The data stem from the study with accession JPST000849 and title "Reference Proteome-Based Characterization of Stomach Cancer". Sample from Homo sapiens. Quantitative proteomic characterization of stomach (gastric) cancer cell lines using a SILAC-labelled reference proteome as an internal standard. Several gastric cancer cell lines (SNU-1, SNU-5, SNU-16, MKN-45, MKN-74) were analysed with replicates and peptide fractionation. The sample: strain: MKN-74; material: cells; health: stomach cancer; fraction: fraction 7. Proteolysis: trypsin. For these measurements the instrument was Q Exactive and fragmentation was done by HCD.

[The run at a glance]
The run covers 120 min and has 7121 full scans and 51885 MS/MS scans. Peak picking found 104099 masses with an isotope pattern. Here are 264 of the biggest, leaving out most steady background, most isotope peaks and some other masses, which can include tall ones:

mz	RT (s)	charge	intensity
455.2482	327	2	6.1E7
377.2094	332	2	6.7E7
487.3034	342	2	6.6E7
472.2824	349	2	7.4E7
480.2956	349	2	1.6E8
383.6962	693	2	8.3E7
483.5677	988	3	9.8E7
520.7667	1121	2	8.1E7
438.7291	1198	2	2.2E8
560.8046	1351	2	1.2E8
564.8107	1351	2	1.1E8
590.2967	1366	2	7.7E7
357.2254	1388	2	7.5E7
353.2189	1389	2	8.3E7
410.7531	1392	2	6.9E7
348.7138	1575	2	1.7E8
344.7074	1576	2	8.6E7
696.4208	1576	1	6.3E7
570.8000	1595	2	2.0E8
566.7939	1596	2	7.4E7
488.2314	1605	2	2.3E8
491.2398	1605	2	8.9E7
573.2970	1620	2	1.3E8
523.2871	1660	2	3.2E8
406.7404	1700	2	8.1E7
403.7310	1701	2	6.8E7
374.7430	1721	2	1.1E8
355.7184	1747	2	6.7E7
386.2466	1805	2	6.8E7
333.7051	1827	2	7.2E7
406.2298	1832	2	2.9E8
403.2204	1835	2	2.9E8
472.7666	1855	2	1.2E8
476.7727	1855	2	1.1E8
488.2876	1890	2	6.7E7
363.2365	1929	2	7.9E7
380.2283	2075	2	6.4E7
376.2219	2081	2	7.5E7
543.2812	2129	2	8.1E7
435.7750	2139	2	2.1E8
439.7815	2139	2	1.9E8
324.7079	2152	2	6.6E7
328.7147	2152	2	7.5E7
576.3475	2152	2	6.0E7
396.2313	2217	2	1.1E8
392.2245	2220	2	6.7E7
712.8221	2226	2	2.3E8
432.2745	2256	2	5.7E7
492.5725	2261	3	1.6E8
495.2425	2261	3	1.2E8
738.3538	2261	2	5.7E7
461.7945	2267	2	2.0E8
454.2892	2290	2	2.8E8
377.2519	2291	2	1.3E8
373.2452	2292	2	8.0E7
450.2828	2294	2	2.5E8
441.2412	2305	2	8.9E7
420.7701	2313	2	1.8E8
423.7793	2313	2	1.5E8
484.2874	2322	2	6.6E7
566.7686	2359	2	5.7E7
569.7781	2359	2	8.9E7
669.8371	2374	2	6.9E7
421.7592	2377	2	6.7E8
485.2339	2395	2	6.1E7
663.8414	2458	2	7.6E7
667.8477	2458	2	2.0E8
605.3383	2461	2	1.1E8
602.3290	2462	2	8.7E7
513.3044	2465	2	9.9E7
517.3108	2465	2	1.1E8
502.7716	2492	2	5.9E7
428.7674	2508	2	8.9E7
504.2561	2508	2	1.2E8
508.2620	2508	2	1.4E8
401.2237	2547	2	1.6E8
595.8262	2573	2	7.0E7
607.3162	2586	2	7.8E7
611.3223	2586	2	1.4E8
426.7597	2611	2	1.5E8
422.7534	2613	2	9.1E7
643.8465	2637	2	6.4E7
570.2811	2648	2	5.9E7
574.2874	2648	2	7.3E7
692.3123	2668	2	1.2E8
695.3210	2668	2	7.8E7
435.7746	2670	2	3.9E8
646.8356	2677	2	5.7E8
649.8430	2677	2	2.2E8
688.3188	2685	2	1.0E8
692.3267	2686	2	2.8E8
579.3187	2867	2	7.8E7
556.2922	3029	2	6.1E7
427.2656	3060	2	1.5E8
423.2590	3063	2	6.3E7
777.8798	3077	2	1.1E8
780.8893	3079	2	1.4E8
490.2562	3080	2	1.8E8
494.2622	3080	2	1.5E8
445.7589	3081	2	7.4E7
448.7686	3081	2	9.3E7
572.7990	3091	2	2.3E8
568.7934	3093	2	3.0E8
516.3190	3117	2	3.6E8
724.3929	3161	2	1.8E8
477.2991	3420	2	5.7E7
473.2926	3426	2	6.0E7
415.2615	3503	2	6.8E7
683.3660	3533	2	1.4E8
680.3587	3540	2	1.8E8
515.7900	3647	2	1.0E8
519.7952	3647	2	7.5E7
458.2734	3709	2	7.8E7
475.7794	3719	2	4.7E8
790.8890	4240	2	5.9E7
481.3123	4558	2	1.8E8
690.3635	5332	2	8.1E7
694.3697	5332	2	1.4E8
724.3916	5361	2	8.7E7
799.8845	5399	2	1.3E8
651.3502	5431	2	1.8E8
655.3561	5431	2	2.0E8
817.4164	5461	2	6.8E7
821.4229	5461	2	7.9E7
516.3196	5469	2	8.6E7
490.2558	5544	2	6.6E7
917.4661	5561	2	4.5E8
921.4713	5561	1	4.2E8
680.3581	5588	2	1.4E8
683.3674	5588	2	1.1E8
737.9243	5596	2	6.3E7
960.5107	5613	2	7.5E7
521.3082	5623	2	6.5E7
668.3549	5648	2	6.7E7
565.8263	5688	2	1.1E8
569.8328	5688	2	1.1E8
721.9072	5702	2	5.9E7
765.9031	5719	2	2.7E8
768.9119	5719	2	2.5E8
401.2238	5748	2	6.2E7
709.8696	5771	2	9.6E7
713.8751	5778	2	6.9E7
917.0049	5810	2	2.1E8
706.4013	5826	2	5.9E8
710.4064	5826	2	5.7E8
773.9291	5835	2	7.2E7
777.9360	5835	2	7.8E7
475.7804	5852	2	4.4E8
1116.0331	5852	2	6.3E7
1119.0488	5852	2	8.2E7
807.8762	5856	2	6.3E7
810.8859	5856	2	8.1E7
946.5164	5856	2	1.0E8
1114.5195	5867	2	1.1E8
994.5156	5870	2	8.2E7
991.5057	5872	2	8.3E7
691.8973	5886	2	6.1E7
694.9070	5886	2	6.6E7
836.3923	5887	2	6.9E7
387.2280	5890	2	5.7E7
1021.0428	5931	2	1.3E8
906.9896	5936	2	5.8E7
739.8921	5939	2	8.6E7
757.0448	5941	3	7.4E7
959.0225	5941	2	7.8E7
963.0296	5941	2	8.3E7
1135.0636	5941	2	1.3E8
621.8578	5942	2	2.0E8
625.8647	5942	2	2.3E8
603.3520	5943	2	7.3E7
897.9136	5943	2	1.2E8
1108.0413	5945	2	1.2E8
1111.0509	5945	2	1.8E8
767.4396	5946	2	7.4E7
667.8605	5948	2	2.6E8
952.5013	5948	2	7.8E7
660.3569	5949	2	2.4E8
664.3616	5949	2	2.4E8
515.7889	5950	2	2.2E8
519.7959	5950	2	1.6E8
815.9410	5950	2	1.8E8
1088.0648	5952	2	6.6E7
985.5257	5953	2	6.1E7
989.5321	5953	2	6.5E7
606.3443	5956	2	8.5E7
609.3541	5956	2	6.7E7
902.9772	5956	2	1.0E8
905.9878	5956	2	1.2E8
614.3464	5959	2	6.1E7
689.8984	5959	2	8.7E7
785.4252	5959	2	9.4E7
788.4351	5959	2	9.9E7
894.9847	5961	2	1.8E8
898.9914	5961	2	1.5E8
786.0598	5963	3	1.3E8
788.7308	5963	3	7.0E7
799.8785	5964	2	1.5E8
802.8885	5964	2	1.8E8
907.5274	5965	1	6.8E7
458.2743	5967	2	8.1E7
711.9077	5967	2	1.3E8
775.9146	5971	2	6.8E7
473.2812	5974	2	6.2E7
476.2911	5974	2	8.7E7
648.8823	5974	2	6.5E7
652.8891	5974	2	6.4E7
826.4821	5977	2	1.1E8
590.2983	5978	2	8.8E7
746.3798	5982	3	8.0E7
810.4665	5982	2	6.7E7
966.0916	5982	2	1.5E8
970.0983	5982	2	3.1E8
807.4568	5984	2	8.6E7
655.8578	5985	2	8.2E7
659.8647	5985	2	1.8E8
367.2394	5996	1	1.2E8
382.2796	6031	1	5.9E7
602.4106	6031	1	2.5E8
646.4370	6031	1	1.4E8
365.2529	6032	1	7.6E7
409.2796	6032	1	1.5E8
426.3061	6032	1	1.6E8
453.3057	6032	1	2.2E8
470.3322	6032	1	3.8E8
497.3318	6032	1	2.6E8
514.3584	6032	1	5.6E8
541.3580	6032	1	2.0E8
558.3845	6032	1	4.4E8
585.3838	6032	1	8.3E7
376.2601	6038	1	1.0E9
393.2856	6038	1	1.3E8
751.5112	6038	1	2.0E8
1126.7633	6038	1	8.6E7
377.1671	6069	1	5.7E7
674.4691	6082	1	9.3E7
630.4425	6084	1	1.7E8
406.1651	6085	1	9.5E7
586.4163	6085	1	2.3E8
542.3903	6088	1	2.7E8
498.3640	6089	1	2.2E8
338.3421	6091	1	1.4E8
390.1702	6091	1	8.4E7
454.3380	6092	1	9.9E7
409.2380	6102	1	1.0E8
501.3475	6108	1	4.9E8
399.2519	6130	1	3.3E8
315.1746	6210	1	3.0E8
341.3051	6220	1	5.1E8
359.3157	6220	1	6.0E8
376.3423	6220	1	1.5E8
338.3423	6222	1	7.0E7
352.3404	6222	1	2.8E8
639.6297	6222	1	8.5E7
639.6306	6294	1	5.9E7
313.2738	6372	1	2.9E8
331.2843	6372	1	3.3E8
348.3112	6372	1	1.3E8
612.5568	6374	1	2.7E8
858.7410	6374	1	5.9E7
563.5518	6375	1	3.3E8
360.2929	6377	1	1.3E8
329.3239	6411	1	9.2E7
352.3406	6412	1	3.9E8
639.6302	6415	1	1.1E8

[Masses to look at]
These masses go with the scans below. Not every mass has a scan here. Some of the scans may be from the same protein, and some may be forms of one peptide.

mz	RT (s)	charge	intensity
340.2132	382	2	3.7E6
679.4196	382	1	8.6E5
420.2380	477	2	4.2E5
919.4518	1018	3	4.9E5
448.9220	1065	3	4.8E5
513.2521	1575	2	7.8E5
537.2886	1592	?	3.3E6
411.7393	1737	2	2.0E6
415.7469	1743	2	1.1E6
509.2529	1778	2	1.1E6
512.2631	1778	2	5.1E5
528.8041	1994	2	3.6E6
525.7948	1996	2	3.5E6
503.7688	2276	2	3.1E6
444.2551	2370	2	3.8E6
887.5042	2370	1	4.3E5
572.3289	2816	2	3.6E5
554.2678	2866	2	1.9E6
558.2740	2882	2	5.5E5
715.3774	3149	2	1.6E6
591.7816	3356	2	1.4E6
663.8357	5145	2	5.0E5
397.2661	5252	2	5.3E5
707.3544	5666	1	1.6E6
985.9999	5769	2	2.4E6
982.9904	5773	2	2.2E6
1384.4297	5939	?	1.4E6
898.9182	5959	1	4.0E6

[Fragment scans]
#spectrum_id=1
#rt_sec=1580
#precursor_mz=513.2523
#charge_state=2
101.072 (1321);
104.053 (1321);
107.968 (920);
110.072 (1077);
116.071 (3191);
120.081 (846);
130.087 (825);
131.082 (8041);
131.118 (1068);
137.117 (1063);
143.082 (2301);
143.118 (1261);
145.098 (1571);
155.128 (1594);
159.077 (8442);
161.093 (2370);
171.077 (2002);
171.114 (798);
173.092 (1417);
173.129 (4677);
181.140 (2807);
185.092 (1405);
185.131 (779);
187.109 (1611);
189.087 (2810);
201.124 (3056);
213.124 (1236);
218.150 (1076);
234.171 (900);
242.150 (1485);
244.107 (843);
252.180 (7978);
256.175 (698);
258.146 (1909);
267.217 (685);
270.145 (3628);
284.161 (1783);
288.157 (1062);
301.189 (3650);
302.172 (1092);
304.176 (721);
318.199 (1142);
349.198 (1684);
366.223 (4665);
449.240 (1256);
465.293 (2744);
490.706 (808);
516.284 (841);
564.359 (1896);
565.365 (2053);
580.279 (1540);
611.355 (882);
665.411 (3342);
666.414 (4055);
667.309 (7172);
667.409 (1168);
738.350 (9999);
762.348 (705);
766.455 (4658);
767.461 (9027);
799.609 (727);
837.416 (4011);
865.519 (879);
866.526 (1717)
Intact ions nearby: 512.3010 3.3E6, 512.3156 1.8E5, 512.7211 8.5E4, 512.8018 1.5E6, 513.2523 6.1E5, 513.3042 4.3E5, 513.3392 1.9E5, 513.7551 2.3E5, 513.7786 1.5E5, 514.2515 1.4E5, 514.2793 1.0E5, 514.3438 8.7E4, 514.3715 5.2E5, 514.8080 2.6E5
Assignment: STVASMMHR(+6) [99%]
Peak labels: 738.350 -> y6, 667.309 -> y5, 837.416 -> y7, 270.145 -> b3-18, 189.087 -> b2, 181.140 -> y1, 161.093 -> a2, 171.077 -> b2-18, 258.146 -> int. VAS, 580.279 -> y4, 104.053 -> imm(M), 449.240 -> y3, 318.199 -> y2, 110.072 -> imm(H), 288.157 -> b3

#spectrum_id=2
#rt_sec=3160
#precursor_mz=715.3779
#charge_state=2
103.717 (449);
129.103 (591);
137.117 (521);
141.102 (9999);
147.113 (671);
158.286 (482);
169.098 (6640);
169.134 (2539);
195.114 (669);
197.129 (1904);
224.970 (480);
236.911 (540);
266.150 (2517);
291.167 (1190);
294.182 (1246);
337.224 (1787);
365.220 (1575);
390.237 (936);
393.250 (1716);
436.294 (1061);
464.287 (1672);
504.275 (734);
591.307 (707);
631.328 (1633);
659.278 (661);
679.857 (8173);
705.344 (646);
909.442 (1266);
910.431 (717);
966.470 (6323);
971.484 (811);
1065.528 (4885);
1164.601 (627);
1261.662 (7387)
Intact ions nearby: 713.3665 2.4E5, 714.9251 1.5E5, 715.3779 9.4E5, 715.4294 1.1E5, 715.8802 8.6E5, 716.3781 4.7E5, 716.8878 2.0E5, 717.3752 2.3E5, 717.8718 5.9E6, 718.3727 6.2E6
Assignment: APPVVGGFNSNVGSK [99%]
Peak labels: 141.102 -> a2, 679.857 -> y14^2+, 1261.662 -> y13, 169.098 -> b2, 966.470 -> y10, 1065.528 -> y11, 169.134 -> int. PV-28, 266.150 -> b3, 197.129 -> int. PV, 337.224 -> a4, 393.250 -> int. PPVV, 464.287 -> b5, 631.328 -> y13^2+, 365.220 -> b4, 909.442 -> y9, 294.182 -> int. PPV, 291.167 -> y3, 436.294 -> a5, 390.237 -> y4, 504.275 -> y5, 591.307 -> y6, 147.113 -> y1, 195.114 -> int. PP, 705.344 -> y7, 1164.601 -> y12, 129.103 -> y1-18

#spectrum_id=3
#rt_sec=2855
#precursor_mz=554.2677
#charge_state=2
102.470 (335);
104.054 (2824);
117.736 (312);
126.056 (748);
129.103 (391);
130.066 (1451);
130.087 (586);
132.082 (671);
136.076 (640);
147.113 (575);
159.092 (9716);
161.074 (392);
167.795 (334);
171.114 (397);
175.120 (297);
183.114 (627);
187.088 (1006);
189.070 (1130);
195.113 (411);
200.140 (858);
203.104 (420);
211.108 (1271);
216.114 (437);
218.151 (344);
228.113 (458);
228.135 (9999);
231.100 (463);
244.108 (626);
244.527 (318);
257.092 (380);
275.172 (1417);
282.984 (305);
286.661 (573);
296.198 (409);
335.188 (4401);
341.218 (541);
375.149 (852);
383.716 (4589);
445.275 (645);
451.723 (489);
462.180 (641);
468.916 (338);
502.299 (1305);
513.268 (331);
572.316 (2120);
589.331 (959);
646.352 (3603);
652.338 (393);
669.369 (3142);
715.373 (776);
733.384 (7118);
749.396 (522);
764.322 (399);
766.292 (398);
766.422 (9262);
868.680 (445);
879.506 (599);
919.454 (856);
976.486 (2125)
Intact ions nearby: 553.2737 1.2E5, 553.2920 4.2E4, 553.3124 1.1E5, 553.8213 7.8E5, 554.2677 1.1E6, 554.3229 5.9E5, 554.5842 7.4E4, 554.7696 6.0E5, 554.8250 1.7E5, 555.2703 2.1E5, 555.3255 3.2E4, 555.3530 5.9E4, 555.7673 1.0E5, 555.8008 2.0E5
Assignment: MGWSGSGGLGAK [99%]
Peak labels: 159.092 -> imm(W), 733.384 -> y9, 646.352 -> y8, 104.054 -> imm(M), 976.486 -> y11, 275.172 -> y3, 502.299 -> y6, 189.070 -> b2, 589.331 -> y7, 200.140 -> y2-18, 919.454 -> y10, 375.149 -> b3, 715.373 -> y9-18, 445.275 -> y5, 462.180 -> b4, 244.108 -> int. GW, 130.087 -> y1-17, 147.113 -> y1, 451.723 -> y10-17^2+, 216.114 -> int. GW-28, 171.114 -> int. GL, 161.074 -> a2, 129.103 -> y1-18, 218.151 -> y2
Probable co-eluting peptide: INIPPPSVNR, charge 2, m/z 553.82; its peaks: 175.120 -> y1, 228.135 -> b2, 341.218 -> b3, 572.316 -> y5, 669.369 -> y6, 766.422 -> y7, 879.506 -> y8

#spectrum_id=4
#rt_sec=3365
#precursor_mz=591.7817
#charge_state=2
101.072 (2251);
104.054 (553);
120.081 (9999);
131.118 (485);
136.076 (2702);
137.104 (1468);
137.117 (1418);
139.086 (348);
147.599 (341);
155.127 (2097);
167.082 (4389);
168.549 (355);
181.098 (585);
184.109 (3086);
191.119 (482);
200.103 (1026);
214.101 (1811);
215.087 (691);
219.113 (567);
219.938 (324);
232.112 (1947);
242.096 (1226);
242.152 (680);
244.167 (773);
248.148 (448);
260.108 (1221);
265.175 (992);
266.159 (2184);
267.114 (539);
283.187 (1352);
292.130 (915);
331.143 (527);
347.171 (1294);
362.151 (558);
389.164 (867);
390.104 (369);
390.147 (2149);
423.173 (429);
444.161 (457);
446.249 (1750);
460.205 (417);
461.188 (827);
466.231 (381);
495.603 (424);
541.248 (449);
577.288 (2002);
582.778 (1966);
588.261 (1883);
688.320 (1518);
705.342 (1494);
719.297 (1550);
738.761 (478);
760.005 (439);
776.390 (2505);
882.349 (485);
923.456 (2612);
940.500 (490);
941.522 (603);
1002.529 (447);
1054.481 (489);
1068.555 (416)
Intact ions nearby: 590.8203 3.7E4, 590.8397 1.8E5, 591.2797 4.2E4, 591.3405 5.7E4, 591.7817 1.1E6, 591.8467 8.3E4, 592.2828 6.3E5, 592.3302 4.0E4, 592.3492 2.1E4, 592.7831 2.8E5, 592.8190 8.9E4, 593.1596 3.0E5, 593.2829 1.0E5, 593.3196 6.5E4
Assignment: QMFAQMYQK(+8) [99%]
Peak labels: 120.081 -> imm(F), 136.076 -> imm(Y), 923.456 -> y7, 776.390 -> y6, 101.072 -> a1, 266.159 -> y2-17, 390.147 -> b3-17, 155.127 -> y1, 577.288 -> y4, 582.778 -> precursor-18^2+, 232.112 -> a2, 588.261 -> b5-18, 446.249 -> y3, 719.297 -> b6-18, 688.320 -> y5-17, 705.342 -> y5, 137.117 -> y1-18, 283.187 -> y2, 347.171 -> int. FAQ, 242.096 -> b2-18, 260.108 -> b2, 200.103 -> int. AQ, 265.175 -> y2-18, 292.130 -> int. YQ, 389.164 -> b3-18, 461.188 -> b4-17, 219.113 -> int. FA, 104.054 -> imm(M), 331.143 -> int. AQM, 1054.481 -> y8, 882.349 -> b7-18, 191.119 -> int. FA-28, 423.173 -> int. QMY, 460.205 -> b4-18

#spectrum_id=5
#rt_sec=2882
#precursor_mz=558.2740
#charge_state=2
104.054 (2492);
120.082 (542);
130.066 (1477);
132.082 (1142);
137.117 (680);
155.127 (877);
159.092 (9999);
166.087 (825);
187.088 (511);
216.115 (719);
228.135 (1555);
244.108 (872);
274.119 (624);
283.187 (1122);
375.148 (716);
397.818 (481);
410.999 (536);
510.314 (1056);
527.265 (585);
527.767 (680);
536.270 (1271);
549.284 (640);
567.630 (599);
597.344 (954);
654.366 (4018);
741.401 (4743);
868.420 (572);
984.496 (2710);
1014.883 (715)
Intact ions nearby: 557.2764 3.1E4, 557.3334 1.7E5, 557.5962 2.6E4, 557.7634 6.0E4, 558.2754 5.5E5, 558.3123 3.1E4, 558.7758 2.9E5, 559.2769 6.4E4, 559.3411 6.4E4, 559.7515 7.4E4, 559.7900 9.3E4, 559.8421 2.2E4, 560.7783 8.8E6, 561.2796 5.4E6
Against scan 3, the neutral mass is about 8.01 Da heavier. Shared peaks include scan 3's b3. Moved by the same mass: scan 3's y1 to 155.127, y3 to 283.187, y6 to 510.314, y7 to 597.344, y8 to 654.366.
Assignment: MGWSGSGGLGAK(+8) [99%]
Peak labels: 159.092 -> imm(W), 741.401 -> y9, 654.366 -> y8, 984.496 -> y11, 104.054 -> imm(M), 228.135 -> int. GGL, 283.187 -> y3, 510.314 -> y6, 597.344 -> y7, 155.127 -> y1, 244.108 -> int. GW, 216.115 -> int. GW-28, 375.148 -> b3, 137.117 -> y1-18, 274.119 -> int. WS

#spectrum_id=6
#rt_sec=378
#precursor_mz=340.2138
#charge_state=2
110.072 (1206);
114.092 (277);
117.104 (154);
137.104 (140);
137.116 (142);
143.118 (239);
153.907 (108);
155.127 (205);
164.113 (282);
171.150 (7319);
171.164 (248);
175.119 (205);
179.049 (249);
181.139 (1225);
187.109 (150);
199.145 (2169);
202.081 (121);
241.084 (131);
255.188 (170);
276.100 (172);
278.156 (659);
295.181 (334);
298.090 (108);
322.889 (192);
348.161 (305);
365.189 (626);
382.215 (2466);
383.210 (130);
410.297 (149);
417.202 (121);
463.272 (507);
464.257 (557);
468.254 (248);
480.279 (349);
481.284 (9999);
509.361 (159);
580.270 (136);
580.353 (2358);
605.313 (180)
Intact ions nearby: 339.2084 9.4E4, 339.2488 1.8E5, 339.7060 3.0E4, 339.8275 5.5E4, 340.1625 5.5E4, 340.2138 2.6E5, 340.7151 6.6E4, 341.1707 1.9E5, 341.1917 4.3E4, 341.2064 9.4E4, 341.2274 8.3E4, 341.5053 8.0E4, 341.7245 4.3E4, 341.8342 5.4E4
Assignment: VVVSGGR(+6) [99%]
Peak labels: 481.284 -> y5, 171.150 -> a2, 382.215 -> y4, 580.353 -> y6, 199.145 -> b2, 181.139 -> y1, 278.156 -> y3-17, 365.189 -> y4-17, 464.257 -> y5-17, 463.272 -> y5-18, 295.181 -> y3, 164.113 -> y1-17, 187.109 -> int. VS, 202.081 -> int. SGG

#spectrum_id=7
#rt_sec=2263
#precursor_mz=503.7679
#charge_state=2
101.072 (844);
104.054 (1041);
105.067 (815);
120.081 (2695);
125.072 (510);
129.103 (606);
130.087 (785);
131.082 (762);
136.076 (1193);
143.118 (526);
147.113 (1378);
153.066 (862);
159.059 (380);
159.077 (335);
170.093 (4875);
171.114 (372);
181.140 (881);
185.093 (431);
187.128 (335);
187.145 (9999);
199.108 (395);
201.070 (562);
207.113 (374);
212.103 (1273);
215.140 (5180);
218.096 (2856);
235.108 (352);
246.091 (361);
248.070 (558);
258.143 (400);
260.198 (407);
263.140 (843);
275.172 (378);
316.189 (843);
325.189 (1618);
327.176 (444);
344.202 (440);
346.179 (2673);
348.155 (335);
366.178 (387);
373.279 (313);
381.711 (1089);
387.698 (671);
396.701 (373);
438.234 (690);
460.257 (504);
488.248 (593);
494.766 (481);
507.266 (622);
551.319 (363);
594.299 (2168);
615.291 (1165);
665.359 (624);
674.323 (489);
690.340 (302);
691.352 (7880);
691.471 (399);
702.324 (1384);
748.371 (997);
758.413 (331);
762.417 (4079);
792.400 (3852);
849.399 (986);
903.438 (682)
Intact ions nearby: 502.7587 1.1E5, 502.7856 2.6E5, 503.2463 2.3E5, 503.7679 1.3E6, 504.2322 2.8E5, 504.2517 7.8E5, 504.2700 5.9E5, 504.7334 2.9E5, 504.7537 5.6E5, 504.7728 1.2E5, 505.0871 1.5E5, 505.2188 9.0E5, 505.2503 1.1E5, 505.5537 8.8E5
Assignment: TLTPSYYR(+6) [99%]
Peak labels: 187.145 -> a2, 691.352 -> y5, 215.140 -> b2, 792.400 -> y6, 346.179 -> y5^2+, 594.299 -> y4, 136.076 -> imm(Y), 181.140 -> y1, 316.189 -> b3, 387.698 -> y6-18^2+, 507.266 -> y3, 674.323 -> y5-17, 494.766 -> precursor-18^2+, 327.176 -> y2-17, 344.202 -> y2, 185.093 -> int. PS, 199.108 -> int. TP, 396.701 -> y6^2+, 171.114 -> int. TP-28, 348.155 -> int. PSY

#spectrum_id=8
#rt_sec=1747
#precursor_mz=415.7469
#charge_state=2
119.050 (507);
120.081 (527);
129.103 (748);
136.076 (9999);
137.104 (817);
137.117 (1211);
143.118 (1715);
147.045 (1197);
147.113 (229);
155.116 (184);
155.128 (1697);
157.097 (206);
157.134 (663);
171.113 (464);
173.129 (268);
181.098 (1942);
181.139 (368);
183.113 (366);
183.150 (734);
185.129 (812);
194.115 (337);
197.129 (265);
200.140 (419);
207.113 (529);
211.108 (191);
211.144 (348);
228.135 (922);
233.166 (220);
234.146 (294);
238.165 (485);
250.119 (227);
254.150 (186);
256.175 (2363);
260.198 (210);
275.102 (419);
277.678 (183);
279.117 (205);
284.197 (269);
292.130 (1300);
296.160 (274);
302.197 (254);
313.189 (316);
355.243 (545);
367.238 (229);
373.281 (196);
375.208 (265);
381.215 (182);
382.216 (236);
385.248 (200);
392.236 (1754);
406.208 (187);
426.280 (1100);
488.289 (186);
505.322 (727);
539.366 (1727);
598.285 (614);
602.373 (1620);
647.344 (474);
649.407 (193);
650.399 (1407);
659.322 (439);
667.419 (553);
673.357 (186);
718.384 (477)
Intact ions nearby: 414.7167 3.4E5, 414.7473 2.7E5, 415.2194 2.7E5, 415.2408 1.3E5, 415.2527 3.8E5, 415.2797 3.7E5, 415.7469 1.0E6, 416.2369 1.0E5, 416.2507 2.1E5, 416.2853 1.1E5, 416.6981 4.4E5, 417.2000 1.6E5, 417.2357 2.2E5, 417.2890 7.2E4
Assignment: YQIAVTK(+8) [95%]
Peak labels: 136.076 -> imm(Y), 256.175 -> y2, 539.366 -> y5, 143.118 -> int. AV-28, 155.128 -> y1, 650.399 -> y6-17, 292.130 -> b2, 137.117 -> y1-18, 426.280 -> y4, 185.129 -> int. IA, 157.134 -> int. IA-28, 667.419 -> y6, 355.243 -> y3, 238.165 -> y2-18, 171.113 -> int. AV, 275.102 -> b2-17, 313.189 -> int. QIA, 284.197 -> int. IAV, 385.248 -> int. IAVT, 649.407 -> y6-18

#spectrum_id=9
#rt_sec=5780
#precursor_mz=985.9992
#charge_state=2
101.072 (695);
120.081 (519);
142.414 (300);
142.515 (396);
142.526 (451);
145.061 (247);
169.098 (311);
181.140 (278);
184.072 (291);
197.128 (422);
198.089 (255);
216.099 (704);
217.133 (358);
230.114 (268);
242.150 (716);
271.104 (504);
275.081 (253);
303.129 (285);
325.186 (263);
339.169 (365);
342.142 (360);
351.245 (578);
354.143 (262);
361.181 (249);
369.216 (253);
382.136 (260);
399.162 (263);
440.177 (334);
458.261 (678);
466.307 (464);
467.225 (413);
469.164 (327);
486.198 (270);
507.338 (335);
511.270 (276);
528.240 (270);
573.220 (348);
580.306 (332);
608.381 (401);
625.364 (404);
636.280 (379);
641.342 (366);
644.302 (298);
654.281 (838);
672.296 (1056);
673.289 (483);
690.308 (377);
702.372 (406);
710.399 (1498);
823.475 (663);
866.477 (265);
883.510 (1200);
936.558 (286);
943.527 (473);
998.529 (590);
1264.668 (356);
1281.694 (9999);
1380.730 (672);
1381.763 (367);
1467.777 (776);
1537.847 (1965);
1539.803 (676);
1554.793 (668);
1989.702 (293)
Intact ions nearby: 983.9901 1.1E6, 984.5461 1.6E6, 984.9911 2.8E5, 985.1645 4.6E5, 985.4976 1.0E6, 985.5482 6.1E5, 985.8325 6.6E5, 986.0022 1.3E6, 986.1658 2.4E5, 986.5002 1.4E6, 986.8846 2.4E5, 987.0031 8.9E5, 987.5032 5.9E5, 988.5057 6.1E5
Assignment: GSGSQSSVPSVDQFTGVGIR(+6) [99%]
Peak labels: 1281.694 -> y12, 883.510 -> y8, 672.296 -> b8-18, 1467.777 -> y14, 216.099 -> int. SQ, 101.072 -> imm(Q), 1380.730 -> y13, 1554.793 -> y15, 998.529 -> y9, 351.245 -> y3, 120.081 -> imm(F), 271.104 -> b4-18, 673.289 -> b8-17, 197.128 -> int. VP, 608.381 -> y6, 690.308 -> b8, 641.342 -> y12^2+, 1264.668 -> y12-17, 573.220 -> b7-18, 507.338 -> y5, 184.072 -> b3-18, 303.129 -> int. SQS, 181.140 -> y1, 486.198 -> b6-18, 866.477 -> y8-17, 399.162 -> b5-18, 198.089 -> int. SQ-18, 145.061 -> b2

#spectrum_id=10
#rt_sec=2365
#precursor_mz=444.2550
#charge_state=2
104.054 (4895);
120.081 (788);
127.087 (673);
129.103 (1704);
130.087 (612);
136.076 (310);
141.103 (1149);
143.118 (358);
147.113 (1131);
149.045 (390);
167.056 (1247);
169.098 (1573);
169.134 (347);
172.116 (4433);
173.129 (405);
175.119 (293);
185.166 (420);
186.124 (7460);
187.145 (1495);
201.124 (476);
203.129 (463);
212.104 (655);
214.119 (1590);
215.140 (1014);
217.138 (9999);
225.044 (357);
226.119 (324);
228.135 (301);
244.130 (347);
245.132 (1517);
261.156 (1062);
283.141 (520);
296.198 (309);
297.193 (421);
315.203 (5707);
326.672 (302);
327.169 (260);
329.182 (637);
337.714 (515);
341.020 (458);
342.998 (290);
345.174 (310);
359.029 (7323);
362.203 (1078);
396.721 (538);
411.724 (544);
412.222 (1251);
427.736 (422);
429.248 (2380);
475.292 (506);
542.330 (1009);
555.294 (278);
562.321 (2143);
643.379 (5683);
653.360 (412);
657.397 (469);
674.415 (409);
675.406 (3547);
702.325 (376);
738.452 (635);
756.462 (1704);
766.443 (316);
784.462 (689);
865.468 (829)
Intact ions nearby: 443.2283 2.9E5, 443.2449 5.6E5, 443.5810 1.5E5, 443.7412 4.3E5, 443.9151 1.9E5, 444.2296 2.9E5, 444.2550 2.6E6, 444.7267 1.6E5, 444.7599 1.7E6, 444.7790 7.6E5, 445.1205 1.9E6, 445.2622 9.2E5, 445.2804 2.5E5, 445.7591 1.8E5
Assignment: MLTINPAK [99%]
Peak labels: 217.138 -> a2, 315.203 -> y3, 643.379 -> y6, 104.054 -> imm(M), 429.248 -> y4, 129.103 -> y1-18, 756.462 -> y7, 169.098 -> int. PA, 245.132 -> b2, 187.145 -> int. LT-28, 412.222 -> y4-17, 141.103 -> int. PA-28, 147.113 -> y1, 215.140 -> int. LT, 542.330 -> y5, 212.104 -> int. NP, 329.182 -> int. TIN, 738.452 -> y7-18, 130.087 -> y1-17, 283.141 -> int. NPA, 201.124 -> y2-17, 297.193 -> y3-18, 228.135 -> int. IN, 555.294 -> b5-18

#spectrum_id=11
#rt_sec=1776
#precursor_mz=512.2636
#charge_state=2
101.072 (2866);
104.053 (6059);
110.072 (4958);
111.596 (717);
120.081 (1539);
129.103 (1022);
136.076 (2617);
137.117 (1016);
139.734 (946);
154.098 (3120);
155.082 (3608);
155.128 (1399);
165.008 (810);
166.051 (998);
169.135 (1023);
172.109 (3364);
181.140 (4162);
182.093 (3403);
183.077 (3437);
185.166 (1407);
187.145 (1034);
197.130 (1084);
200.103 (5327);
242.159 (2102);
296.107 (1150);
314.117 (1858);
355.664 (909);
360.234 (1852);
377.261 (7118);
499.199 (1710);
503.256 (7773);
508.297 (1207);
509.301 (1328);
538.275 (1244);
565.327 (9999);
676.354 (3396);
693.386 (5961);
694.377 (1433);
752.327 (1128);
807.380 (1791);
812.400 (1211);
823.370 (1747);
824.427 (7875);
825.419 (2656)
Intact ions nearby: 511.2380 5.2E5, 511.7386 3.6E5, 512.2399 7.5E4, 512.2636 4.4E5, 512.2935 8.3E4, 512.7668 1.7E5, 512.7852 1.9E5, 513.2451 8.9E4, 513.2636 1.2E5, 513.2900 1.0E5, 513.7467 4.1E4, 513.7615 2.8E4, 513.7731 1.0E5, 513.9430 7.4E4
Assignment: QAMQGMPVR(+6) [99%]
Peak labels: 565.327 -> y5, 824.427 -> y7, 503.256 -> precursor-18^2+, 377.261 -> y3, 104.053 -> imm(M), 693.386 -> y6, 200.103 -> b2, 181.140 -> y1, 183.077 -> b2-17, 182.093 -> b2-18, 676.354 -> y6-17, 172.109 -> a2, 101.072 -> a1, 314.117 -> b3-17, 360.234 -> y3-17, 807.380 -> y7-17, 499.199 -> b5-17, 508.297 -> y4, 197.130 -> int. PV, 169.135 -> int. PV-28

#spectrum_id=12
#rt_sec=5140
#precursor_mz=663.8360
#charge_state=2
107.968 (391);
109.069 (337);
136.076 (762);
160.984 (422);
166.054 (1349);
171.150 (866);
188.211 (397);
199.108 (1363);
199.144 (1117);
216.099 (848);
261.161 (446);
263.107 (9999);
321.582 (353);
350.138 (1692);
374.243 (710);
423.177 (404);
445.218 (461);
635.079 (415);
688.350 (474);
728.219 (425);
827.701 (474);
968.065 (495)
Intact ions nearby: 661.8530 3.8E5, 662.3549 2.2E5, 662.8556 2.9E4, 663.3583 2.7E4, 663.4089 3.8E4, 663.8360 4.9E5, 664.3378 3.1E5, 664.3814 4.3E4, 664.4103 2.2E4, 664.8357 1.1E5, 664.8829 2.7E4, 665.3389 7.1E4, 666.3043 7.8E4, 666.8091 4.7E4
Assignment: VVSQYSSLLSPM(ox) [75%]
Peak labels: 263.107 -> y2, 350.138 -> y3, 199.108 -> y2-64, 166.054 -> y1, 199.144 -> b2, 171.150 -> a2, 216.099 -> int. SQ, 136.076 -> imm(Y), 445.218 -> y4-18

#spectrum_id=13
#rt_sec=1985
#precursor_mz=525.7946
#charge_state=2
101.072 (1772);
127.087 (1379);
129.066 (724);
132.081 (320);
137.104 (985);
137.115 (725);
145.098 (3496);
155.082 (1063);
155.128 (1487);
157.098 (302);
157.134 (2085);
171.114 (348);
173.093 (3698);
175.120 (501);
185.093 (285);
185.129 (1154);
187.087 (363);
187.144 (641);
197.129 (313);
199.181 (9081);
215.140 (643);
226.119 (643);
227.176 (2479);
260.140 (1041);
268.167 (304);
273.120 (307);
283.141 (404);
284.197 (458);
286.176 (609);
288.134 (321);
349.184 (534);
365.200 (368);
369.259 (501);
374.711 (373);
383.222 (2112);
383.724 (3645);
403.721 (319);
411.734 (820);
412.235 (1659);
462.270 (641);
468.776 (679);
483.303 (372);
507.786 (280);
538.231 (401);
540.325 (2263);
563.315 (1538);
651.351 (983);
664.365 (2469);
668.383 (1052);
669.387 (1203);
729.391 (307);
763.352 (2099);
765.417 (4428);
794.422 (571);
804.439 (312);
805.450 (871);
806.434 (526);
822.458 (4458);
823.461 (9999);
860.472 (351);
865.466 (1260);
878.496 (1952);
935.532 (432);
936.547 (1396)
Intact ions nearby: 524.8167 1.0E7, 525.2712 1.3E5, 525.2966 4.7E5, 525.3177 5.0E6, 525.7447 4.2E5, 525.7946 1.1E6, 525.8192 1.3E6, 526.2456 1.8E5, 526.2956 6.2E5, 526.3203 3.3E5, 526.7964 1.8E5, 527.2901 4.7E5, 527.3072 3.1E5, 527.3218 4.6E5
Assignment: TALTTTISSR [99%]
Peak labels: 765.417 -> y7, 173.093 -> b2, 145.098 -> a2, 664.365 -> y6, 878.496 -> y8, 563.315 -> y5, 155.082 -> b2-18, 462.270 -> y4, 286.176 -> b3, 349.184 -> y3, 175.120 -> y1, 268.167 -> b3-18

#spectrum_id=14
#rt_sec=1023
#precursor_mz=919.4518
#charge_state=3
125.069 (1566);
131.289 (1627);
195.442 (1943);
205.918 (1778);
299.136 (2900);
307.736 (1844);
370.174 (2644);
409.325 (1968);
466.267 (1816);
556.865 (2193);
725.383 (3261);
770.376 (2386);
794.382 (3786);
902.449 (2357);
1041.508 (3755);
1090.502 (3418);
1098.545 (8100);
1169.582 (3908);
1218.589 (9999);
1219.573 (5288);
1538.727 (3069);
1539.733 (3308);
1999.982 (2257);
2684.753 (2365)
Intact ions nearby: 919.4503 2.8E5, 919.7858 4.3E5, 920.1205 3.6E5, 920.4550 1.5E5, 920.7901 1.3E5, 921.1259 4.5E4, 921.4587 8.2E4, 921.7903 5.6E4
Assignment: SQNR(+6)PQGQSTQPSNAAGTNTTSASTPR(+6) [90%]
Peak labels: 1218.589 -> b11, 1098.545 -> y11, 1169.582 -> y12, 794.382 -> b15^2+, 1041.508 -> y10, 1539.733 -> y16 isotope, 725.383 -> y7, 1538.727 -> y16, 902.449 -> b8, 466.267 -> y4

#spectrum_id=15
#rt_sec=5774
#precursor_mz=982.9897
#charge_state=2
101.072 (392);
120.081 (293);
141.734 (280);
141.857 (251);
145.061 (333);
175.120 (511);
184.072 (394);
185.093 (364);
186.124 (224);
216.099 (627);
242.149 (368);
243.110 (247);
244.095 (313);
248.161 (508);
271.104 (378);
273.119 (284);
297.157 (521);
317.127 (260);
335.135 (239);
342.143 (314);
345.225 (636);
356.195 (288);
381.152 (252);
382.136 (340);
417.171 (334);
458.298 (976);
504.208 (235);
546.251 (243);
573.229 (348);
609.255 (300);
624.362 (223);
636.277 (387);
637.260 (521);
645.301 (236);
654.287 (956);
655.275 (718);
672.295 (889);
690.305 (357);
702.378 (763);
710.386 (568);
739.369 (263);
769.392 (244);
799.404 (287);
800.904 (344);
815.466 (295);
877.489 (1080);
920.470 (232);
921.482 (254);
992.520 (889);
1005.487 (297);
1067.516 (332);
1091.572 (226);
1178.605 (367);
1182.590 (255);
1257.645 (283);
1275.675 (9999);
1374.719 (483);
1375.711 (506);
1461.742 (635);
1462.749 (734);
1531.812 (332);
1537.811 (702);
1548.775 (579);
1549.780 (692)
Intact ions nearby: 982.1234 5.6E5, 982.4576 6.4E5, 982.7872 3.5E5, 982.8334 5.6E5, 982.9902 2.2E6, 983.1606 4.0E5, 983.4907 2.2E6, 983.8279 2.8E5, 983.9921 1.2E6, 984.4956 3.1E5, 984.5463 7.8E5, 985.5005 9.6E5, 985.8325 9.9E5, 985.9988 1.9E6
Relative to scan 9, the neutral mass is about 6.02 Da lighter. The peaks in common include scan 9's b2 and b8. Moved by the same mass: scan 9's y1 to 175.120, y3 to 345.225, y8 to 877.489, y9 to 992.520, y12 to 1275.675.
Assignment: GSGSQSSVPSVDQFTGVGIR [99%]
Peak labels: 1275.675 -> y12, 877.489 -> y8, 672.295 -> b8-18, 992.520 -> y9, 1462.749 -> y14 isotope, 1549.780 -> y15 isotope, 345.225 -> y3, 1461.742 -> y14, 216.099 -> int. SQ, 1548.775 -> y15, 175.120 -> y1, 1375.711 -> y13 isotope, 1374.719 -> y13, 184.072 -> b3-18, 101.072 -> imm(Q), 271.104 -> b4-18, 1178.605 -> y11, 185.093 -> int. PS, 690.305 -> b8, 573.229 -> b7-18, 417.171 -> b5, 145.061 -> b2, 244.095 -> int. DQ, 120.081 -> imm(F), 273.119 -> int. GSQ, 1257.645 -> y12-18, 504.208 -> b6, 1091.572 -> y10

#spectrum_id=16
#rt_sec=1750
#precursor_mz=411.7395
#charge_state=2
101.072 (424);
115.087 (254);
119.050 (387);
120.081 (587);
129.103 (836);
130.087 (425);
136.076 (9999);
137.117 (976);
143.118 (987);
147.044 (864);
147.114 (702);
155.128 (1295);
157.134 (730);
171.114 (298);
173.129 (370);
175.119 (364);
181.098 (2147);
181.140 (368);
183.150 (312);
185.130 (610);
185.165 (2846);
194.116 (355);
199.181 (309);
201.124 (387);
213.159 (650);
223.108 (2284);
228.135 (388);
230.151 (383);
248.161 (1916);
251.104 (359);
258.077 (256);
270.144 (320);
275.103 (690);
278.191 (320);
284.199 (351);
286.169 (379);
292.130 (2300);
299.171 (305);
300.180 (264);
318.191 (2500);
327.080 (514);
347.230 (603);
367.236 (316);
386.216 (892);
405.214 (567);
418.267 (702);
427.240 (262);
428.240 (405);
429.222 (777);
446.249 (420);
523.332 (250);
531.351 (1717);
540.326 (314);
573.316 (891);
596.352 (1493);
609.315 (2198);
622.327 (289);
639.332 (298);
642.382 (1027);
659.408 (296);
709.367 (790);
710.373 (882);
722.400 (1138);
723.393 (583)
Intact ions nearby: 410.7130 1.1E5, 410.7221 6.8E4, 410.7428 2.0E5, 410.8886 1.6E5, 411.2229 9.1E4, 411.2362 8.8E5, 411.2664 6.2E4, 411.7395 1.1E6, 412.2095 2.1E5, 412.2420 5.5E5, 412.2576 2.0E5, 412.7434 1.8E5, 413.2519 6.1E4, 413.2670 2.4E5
Against scan 8, the neutral mass is about 8.01 Da lighter. Shared peaks include that scan's b2. Shifted by that mass: scan 8's y1 to 147.114, y2 to 248.161, y3 to 347.230, y4 to 418.267, y5 to 531.351.
Assignment: YQIAVTK [95%]
Peak labels: 136.076 -> imm(Y), 292.130 -> b2, 248.161 -> y2, 531.351 -> y5, 642.382 -> y6-17, 129.103 -> y1-18, 147.114 -> y1, 418.267 -> y4, 275.103 -> b2-17, 347.230 -> y3, 405.214 -> b3, 130.087 -> y1-17, 101.072 -> imm(Q), 201.124 -> y4-17^2+, 230.151 -> y2-18, 284.199 -> int. IAV, 659.408 -> y6

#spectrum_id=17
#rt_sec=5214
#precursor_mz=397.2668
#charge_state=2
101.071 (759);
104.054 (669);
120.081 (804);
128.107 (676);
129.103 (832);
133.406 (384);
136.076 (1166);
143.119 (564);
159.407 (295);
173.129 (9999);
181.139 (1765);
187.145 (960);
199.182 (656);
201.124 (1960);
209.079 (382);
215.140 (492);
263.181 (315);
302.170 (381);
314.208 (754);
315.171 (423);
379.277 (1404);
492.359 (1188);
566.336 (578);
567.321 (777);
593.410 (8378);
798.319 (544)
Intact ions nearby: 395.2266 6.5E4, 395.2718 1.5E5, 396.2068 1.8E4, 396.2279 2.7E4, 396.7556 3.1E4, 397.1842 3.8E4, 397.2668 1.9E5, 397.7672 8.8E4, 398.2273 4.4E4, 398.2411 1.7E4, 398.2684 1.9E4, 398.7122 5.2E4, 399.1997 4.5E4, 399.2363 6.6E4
Assignment: TVTIVVR(+6) [98%]
Peak labels: 173.129 -> a2, 593.410 -> y5, 201.124 -> b2, 181.139 -> y1, 379.277 -> y3, 492.359 -> y4, 187.145 -> int. TI-28, 314.208 -> int. VTI, 215.140 -> int. TI, 302.170 -> b3, 263.181 -> y2-17

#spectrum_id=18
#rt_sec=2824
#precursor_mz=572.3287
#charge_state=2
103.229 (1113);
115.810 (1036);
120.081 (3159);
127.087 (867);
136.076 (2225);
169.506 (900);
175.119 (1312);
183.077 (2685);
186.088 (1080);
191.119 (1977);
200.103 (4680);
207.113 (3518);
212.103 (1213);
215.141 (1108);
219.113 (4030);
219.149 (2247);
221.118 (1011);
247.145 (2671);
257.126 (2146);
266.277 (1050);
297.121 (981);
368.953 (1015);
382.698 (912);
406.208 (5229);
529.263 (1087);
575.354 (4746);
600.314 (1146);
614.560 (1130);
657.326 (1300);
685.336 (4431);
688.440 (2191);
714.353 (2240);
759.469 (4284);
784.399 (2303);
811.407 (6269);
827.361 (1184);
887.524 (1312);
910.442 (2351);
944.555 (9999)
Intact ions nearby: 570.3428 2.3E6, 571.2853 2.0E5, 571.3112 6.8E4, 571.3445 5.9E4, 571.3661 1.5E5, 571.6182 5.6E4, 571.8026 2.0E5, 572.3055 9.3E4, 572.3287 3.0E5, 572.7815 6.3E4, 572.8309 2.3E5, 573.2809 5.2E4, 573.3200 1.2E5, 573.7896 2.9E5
Assignment: AQGQAISTLVR [99%]
Peak labels: 944.555 -> y9, 575.354 -> y5, 200.103 -> b2, 759.469 -> y7, 183.077 -> b2-17, 688.440 -> y6, 257.126 -> b3, 175.119 -> y1, 887.524 -> y8

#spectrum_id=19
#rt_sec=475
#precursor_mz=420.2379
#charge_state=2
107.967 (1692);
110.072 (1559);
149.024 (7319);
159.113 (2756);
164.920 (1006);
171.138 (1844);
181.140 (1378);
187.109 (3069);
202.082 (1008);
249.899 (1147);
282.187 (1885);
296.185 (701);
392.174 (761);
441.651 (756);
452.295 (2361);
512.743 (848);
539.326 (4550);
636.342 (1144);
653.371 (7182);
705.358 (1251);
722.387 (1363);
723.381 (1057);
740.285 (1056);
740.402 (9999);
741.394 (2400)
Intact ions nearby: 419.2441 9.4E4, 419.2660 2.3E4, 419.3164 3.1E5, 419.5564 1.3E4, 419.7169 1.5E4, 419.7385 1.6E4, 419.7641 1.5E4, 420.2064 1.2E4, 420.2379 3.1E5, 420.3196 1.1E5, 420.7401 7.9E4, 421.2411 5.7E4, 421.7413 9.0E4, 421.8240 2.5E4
Assignment: VSNSGITR(+6) [99%]
Peak labels: 740.402 -> y7, 653.371 -> y6, 539.326 -> y5, 187.109 -> b2, 159.113 -> a2, 452.295 -> y4, 282.187 -> y2, 181.140 -> y1, 722.387 -> y7-18, 636.342 -> y6-17, 723.381 -> y7-17, 202.082 -> int. SN

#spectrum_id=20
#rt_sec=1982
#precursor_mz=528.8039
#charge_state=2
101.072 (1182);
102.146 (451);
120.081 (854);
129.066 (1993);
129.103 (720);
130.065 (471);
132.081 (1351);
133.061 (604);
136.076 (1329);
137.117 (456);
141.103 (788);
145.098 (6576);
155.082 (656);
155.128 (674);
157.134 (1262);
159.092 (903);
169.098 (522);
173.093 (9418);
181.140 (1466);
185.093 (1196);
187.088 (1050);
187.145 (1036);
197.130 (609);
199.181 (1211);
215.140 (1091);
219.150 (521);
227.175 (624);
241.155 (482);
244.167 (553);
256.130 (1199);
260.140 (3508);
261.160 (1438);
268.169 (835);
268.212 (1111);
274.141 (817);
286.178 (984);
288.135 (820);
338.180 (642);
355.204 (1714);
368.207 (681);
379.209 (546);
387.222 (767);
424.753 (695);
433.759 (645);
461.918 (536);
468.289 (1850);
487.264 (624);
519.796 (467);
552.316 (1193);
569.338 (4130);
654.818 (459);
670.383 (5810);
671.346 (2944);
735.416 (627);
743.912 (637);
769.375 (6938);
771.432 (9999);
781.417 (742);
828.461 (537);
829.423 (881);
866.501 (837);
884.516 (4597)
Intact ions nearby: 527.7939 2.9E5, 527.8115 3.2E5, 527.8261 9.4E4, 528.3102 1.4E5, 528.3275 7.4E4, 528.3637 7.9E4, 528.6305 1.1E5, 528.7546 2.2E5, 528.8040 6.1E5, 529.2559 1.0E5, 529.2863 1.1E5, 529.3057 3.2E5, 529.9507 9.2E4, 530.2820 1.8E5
Relative to scan 13, this peptide measures about 6.02 Da heavier. Recurring here: that scan's b2 and b3. Moved by the same mass: that scan's y1 to 181.140, y3 to 355.204, y4 to 468.289, y5 to 569.338, y6 to 670.383.
Assignment: TALTTTISSR(+6) [99%]
Peak labels: 771.432 -> y7, 173.093 -> b2, 145.098 -> a2, 670.383 -> y6, 884.516 -> y8, 569.338 -> y5, 468.289 -> y4, 355.204 -> y3, 181.140 -> y1, 215.140 -> int. LT, 187.145 -> int. LT-28, 286.178 -> b3, 866.501 -> y8-18, 268.169 -> y2, 387.222 -> b4, 155.082 -> b2-18, 433.759 -> y8-18^2+, 338.180 -> y3-17, 197.130 -> int. LT-18, 519.796 -> precursor-18^2+

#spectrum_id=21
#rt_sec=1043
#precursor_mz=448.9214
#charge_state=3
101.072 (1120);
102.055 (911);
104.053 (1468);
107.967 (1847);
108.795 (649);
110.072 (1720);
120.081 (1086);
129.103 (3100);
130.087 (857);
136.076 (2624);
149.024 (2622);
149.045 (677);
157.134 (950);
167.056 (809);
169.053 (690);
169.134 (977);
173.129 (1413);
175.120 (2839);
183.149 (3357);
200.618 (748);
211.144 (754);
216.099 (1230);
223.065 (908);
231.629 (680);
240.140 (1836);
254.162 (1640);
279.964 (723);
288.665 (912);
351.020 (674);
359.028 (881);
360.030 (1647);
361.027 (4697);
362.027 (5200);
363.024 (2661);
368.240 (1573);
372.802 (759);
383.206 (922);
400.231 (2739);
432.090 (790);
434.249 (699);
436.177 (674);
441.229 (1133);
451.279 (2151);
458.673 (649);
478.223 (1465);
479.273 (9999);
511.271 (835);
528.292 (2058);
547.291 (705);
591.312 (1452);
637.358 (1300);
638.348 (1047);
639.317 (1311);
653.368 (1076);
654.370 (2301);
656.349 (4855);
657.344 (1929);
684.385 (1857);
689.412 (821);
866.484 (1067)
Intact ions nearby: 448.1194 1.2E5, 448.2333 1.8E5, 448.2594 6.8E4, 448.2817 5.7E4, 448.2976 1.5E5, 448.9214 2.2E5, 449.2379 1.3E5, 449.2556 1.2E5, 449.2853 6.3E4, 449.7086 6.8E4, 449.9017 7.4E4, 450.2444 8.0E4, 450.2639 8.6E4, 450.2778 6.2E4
Assignment: RPPQPIQQPQR [99%]
Peak labels: 479.273 -> b4, 656.349 -> y5, 175.120 -> y1, 400.231 -> y3, 451.279 -> a4, 528.292 -> y4, 240.140 -> b4^2+, 254.162 -> b2, 639.317 -> y5-17, 101.072 -> imm(Q), 866.484 -> y7, 383.206 -> y3-17, 288.665 -> b5^2+, 511.271 -> y4-17, 689.412 -> b6, 200.618 -> y3^2+, 231.629 -> b4-17^2+

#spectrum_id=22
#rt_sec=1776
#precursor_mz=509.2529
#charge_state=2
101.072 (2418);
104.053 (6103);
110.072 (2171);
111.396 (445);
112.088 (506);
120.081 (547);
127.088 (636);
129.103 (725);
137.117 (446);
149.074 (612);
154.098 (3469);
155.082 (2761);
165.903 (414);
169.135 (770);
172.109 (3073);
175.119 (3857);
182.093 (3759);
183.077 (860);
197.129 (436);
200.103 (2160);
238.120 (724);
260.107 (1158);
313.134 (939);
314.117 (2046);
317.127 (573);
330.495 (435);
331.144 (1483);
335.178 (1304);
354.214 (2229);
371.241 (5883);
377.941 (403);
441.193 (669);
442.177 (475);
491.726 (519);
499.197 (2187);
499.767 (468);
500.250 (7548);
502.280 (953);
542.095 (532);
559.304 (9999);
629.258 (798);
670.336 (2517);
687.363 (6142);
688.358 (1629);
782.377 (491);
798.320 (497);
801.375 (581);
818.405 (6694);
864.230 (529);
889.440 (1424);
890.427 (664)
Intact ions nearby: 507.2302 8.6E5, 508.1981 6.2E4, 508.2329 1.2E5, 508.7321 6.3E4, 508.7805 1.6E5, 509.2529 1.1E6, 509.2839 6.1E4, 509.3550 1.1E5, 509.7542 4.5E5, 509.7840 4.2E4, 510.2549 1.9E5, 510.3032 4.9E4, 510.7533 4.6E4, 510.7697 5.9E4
Compared with scan 11, the neutral mass is about 6.02 Da lighter. Shared peaks include that scan's b2. Moved by the same mass: scan 11's y1 to 175.119, y3 to 371.241, y4 to 502.280, y5 to 559.304, y6 to 687.363.
Assignment: QAMQGMPVR [99%]
Peak labels: 559.304 -> y5, 500.250 -> precursor-18^2+, 818.405 -> y7, 687.363 -> y6, 104.053 -> imm(M), 371.241 -> y3, 175.119 -> y1, 182.093 -> b2-18, 172.109 -> a2, 670.336 -> y6-17, 101.072 -> a1, 354.214 -> y3-17, 499.197 -> b5-17, 200.103 -> b2, 314.117 -> b3-17, 331.144 -> b3, 889.440 -> y8, 260.107 -> int. MQ, 502.280 -> y4, 313.134 -> b3-18, 183.077 -> b2-17, 629.258 -> b6-18, 169.135 -> int. PV-28, 441.193 -> b4-18, 801.375 -> y7-17, 317.127 -> int. MQG, 112.088 -> imm(R-17), 442.177 -> b4-17, 197.129 -> int. PV

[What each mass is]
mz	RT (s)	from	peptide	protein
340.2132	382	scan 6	VVVSGGR(+6)	ETFA
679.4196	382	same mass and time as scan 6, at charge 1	VVVSGGR(+6)	ETFA
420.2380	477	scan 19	VSNSGITR(+6)	CCT4
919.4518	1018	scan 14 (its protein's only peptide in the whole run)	SQNR(+6)PQGQSTQPSNAAGTNTTSASTPR(+6)	UBQLN2 (rests on one peptide)
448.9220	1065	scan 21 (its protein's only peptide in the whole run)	RPPQPIQQPQR	ADAM10 (rests on one peptide)
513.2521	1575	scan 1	STVASMMHR(+6)	CAMK2B (or a close relative)
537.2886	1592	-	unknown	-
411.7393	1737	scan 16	YQIAVTK	SMC1A (or a close relative)
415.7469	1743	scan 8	YQIAVTK(+8)	SMC1A (or a close relative)
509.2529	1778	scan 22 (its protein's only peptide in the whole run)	QAMQGMPVR	MTA3 (rests on one peptide)
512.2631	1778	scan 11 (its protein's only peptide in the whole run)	QAMQGMPVR(+6)	MTA3 (rests on one peptide)
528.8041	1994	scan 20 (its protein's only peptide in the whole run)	TALTTTISSR(+6)	MRI1 (rests on one peptide)
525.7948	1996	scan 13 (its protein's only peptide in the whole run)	TALTTTISSR	MRI1 (rests on one peptide)
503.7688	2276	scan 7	TLTPSYYR(+6)	RAB18
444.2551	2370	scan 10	MLTINPAK	CAMK2B (or a close relative)
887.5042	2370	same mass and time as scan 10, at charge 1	MLTINPAK	CAMK2B (or a close relative)
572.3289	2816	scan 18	AQGQAISTLVR	GLCE
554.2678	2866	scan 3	MGWSGSGGLGAK	CHERP
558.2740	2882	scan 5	MGWSGSGGLGAK(+8)	CHERP
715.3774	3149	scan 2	APPVVGGFNSNVGSK	GLCE
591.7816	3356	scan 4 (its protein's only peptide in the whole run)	QMFAQMYQK(+8)	ANXA7 (rests on one peptide)
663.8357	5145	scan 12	VVSQYSSLLSPM(ox) (uncertain)	CCT4, if the peptide is right
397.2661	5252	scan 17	TVTIVVR(+6)	CCT4
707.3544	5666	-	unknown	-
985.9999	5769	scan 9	GSGSQSSVPSVDQFTGVGIR(+6)	SMC3
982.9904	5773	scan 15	GSGSQSSVPSVDQFTGVGIR	SMC3
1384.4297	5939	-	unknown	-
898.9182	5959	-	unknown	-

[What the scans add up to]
- Scans 1 and 10: 2 peptides of Calcium/calmodulin-dependent protein kinase type II subunit beta (CAMK2B, Q13554). These scans cover residues 252-259 and 276-284 of its 666 residues. Each could also come from a close relative.
- Scans 2 and 18: 2 peptides of D-glucuronyl C5-epimerase (GLCE, O94923). These scans cover residues 84-98 and 446-456 of its 617 residues.
- Scans 17 and 19: 2 peptides of T-complex protein 1 subunit delta (CCT4, P50991). These scans cover residues 233-240 and 385-391 of its 539 residues. Scan 12 may belong here too.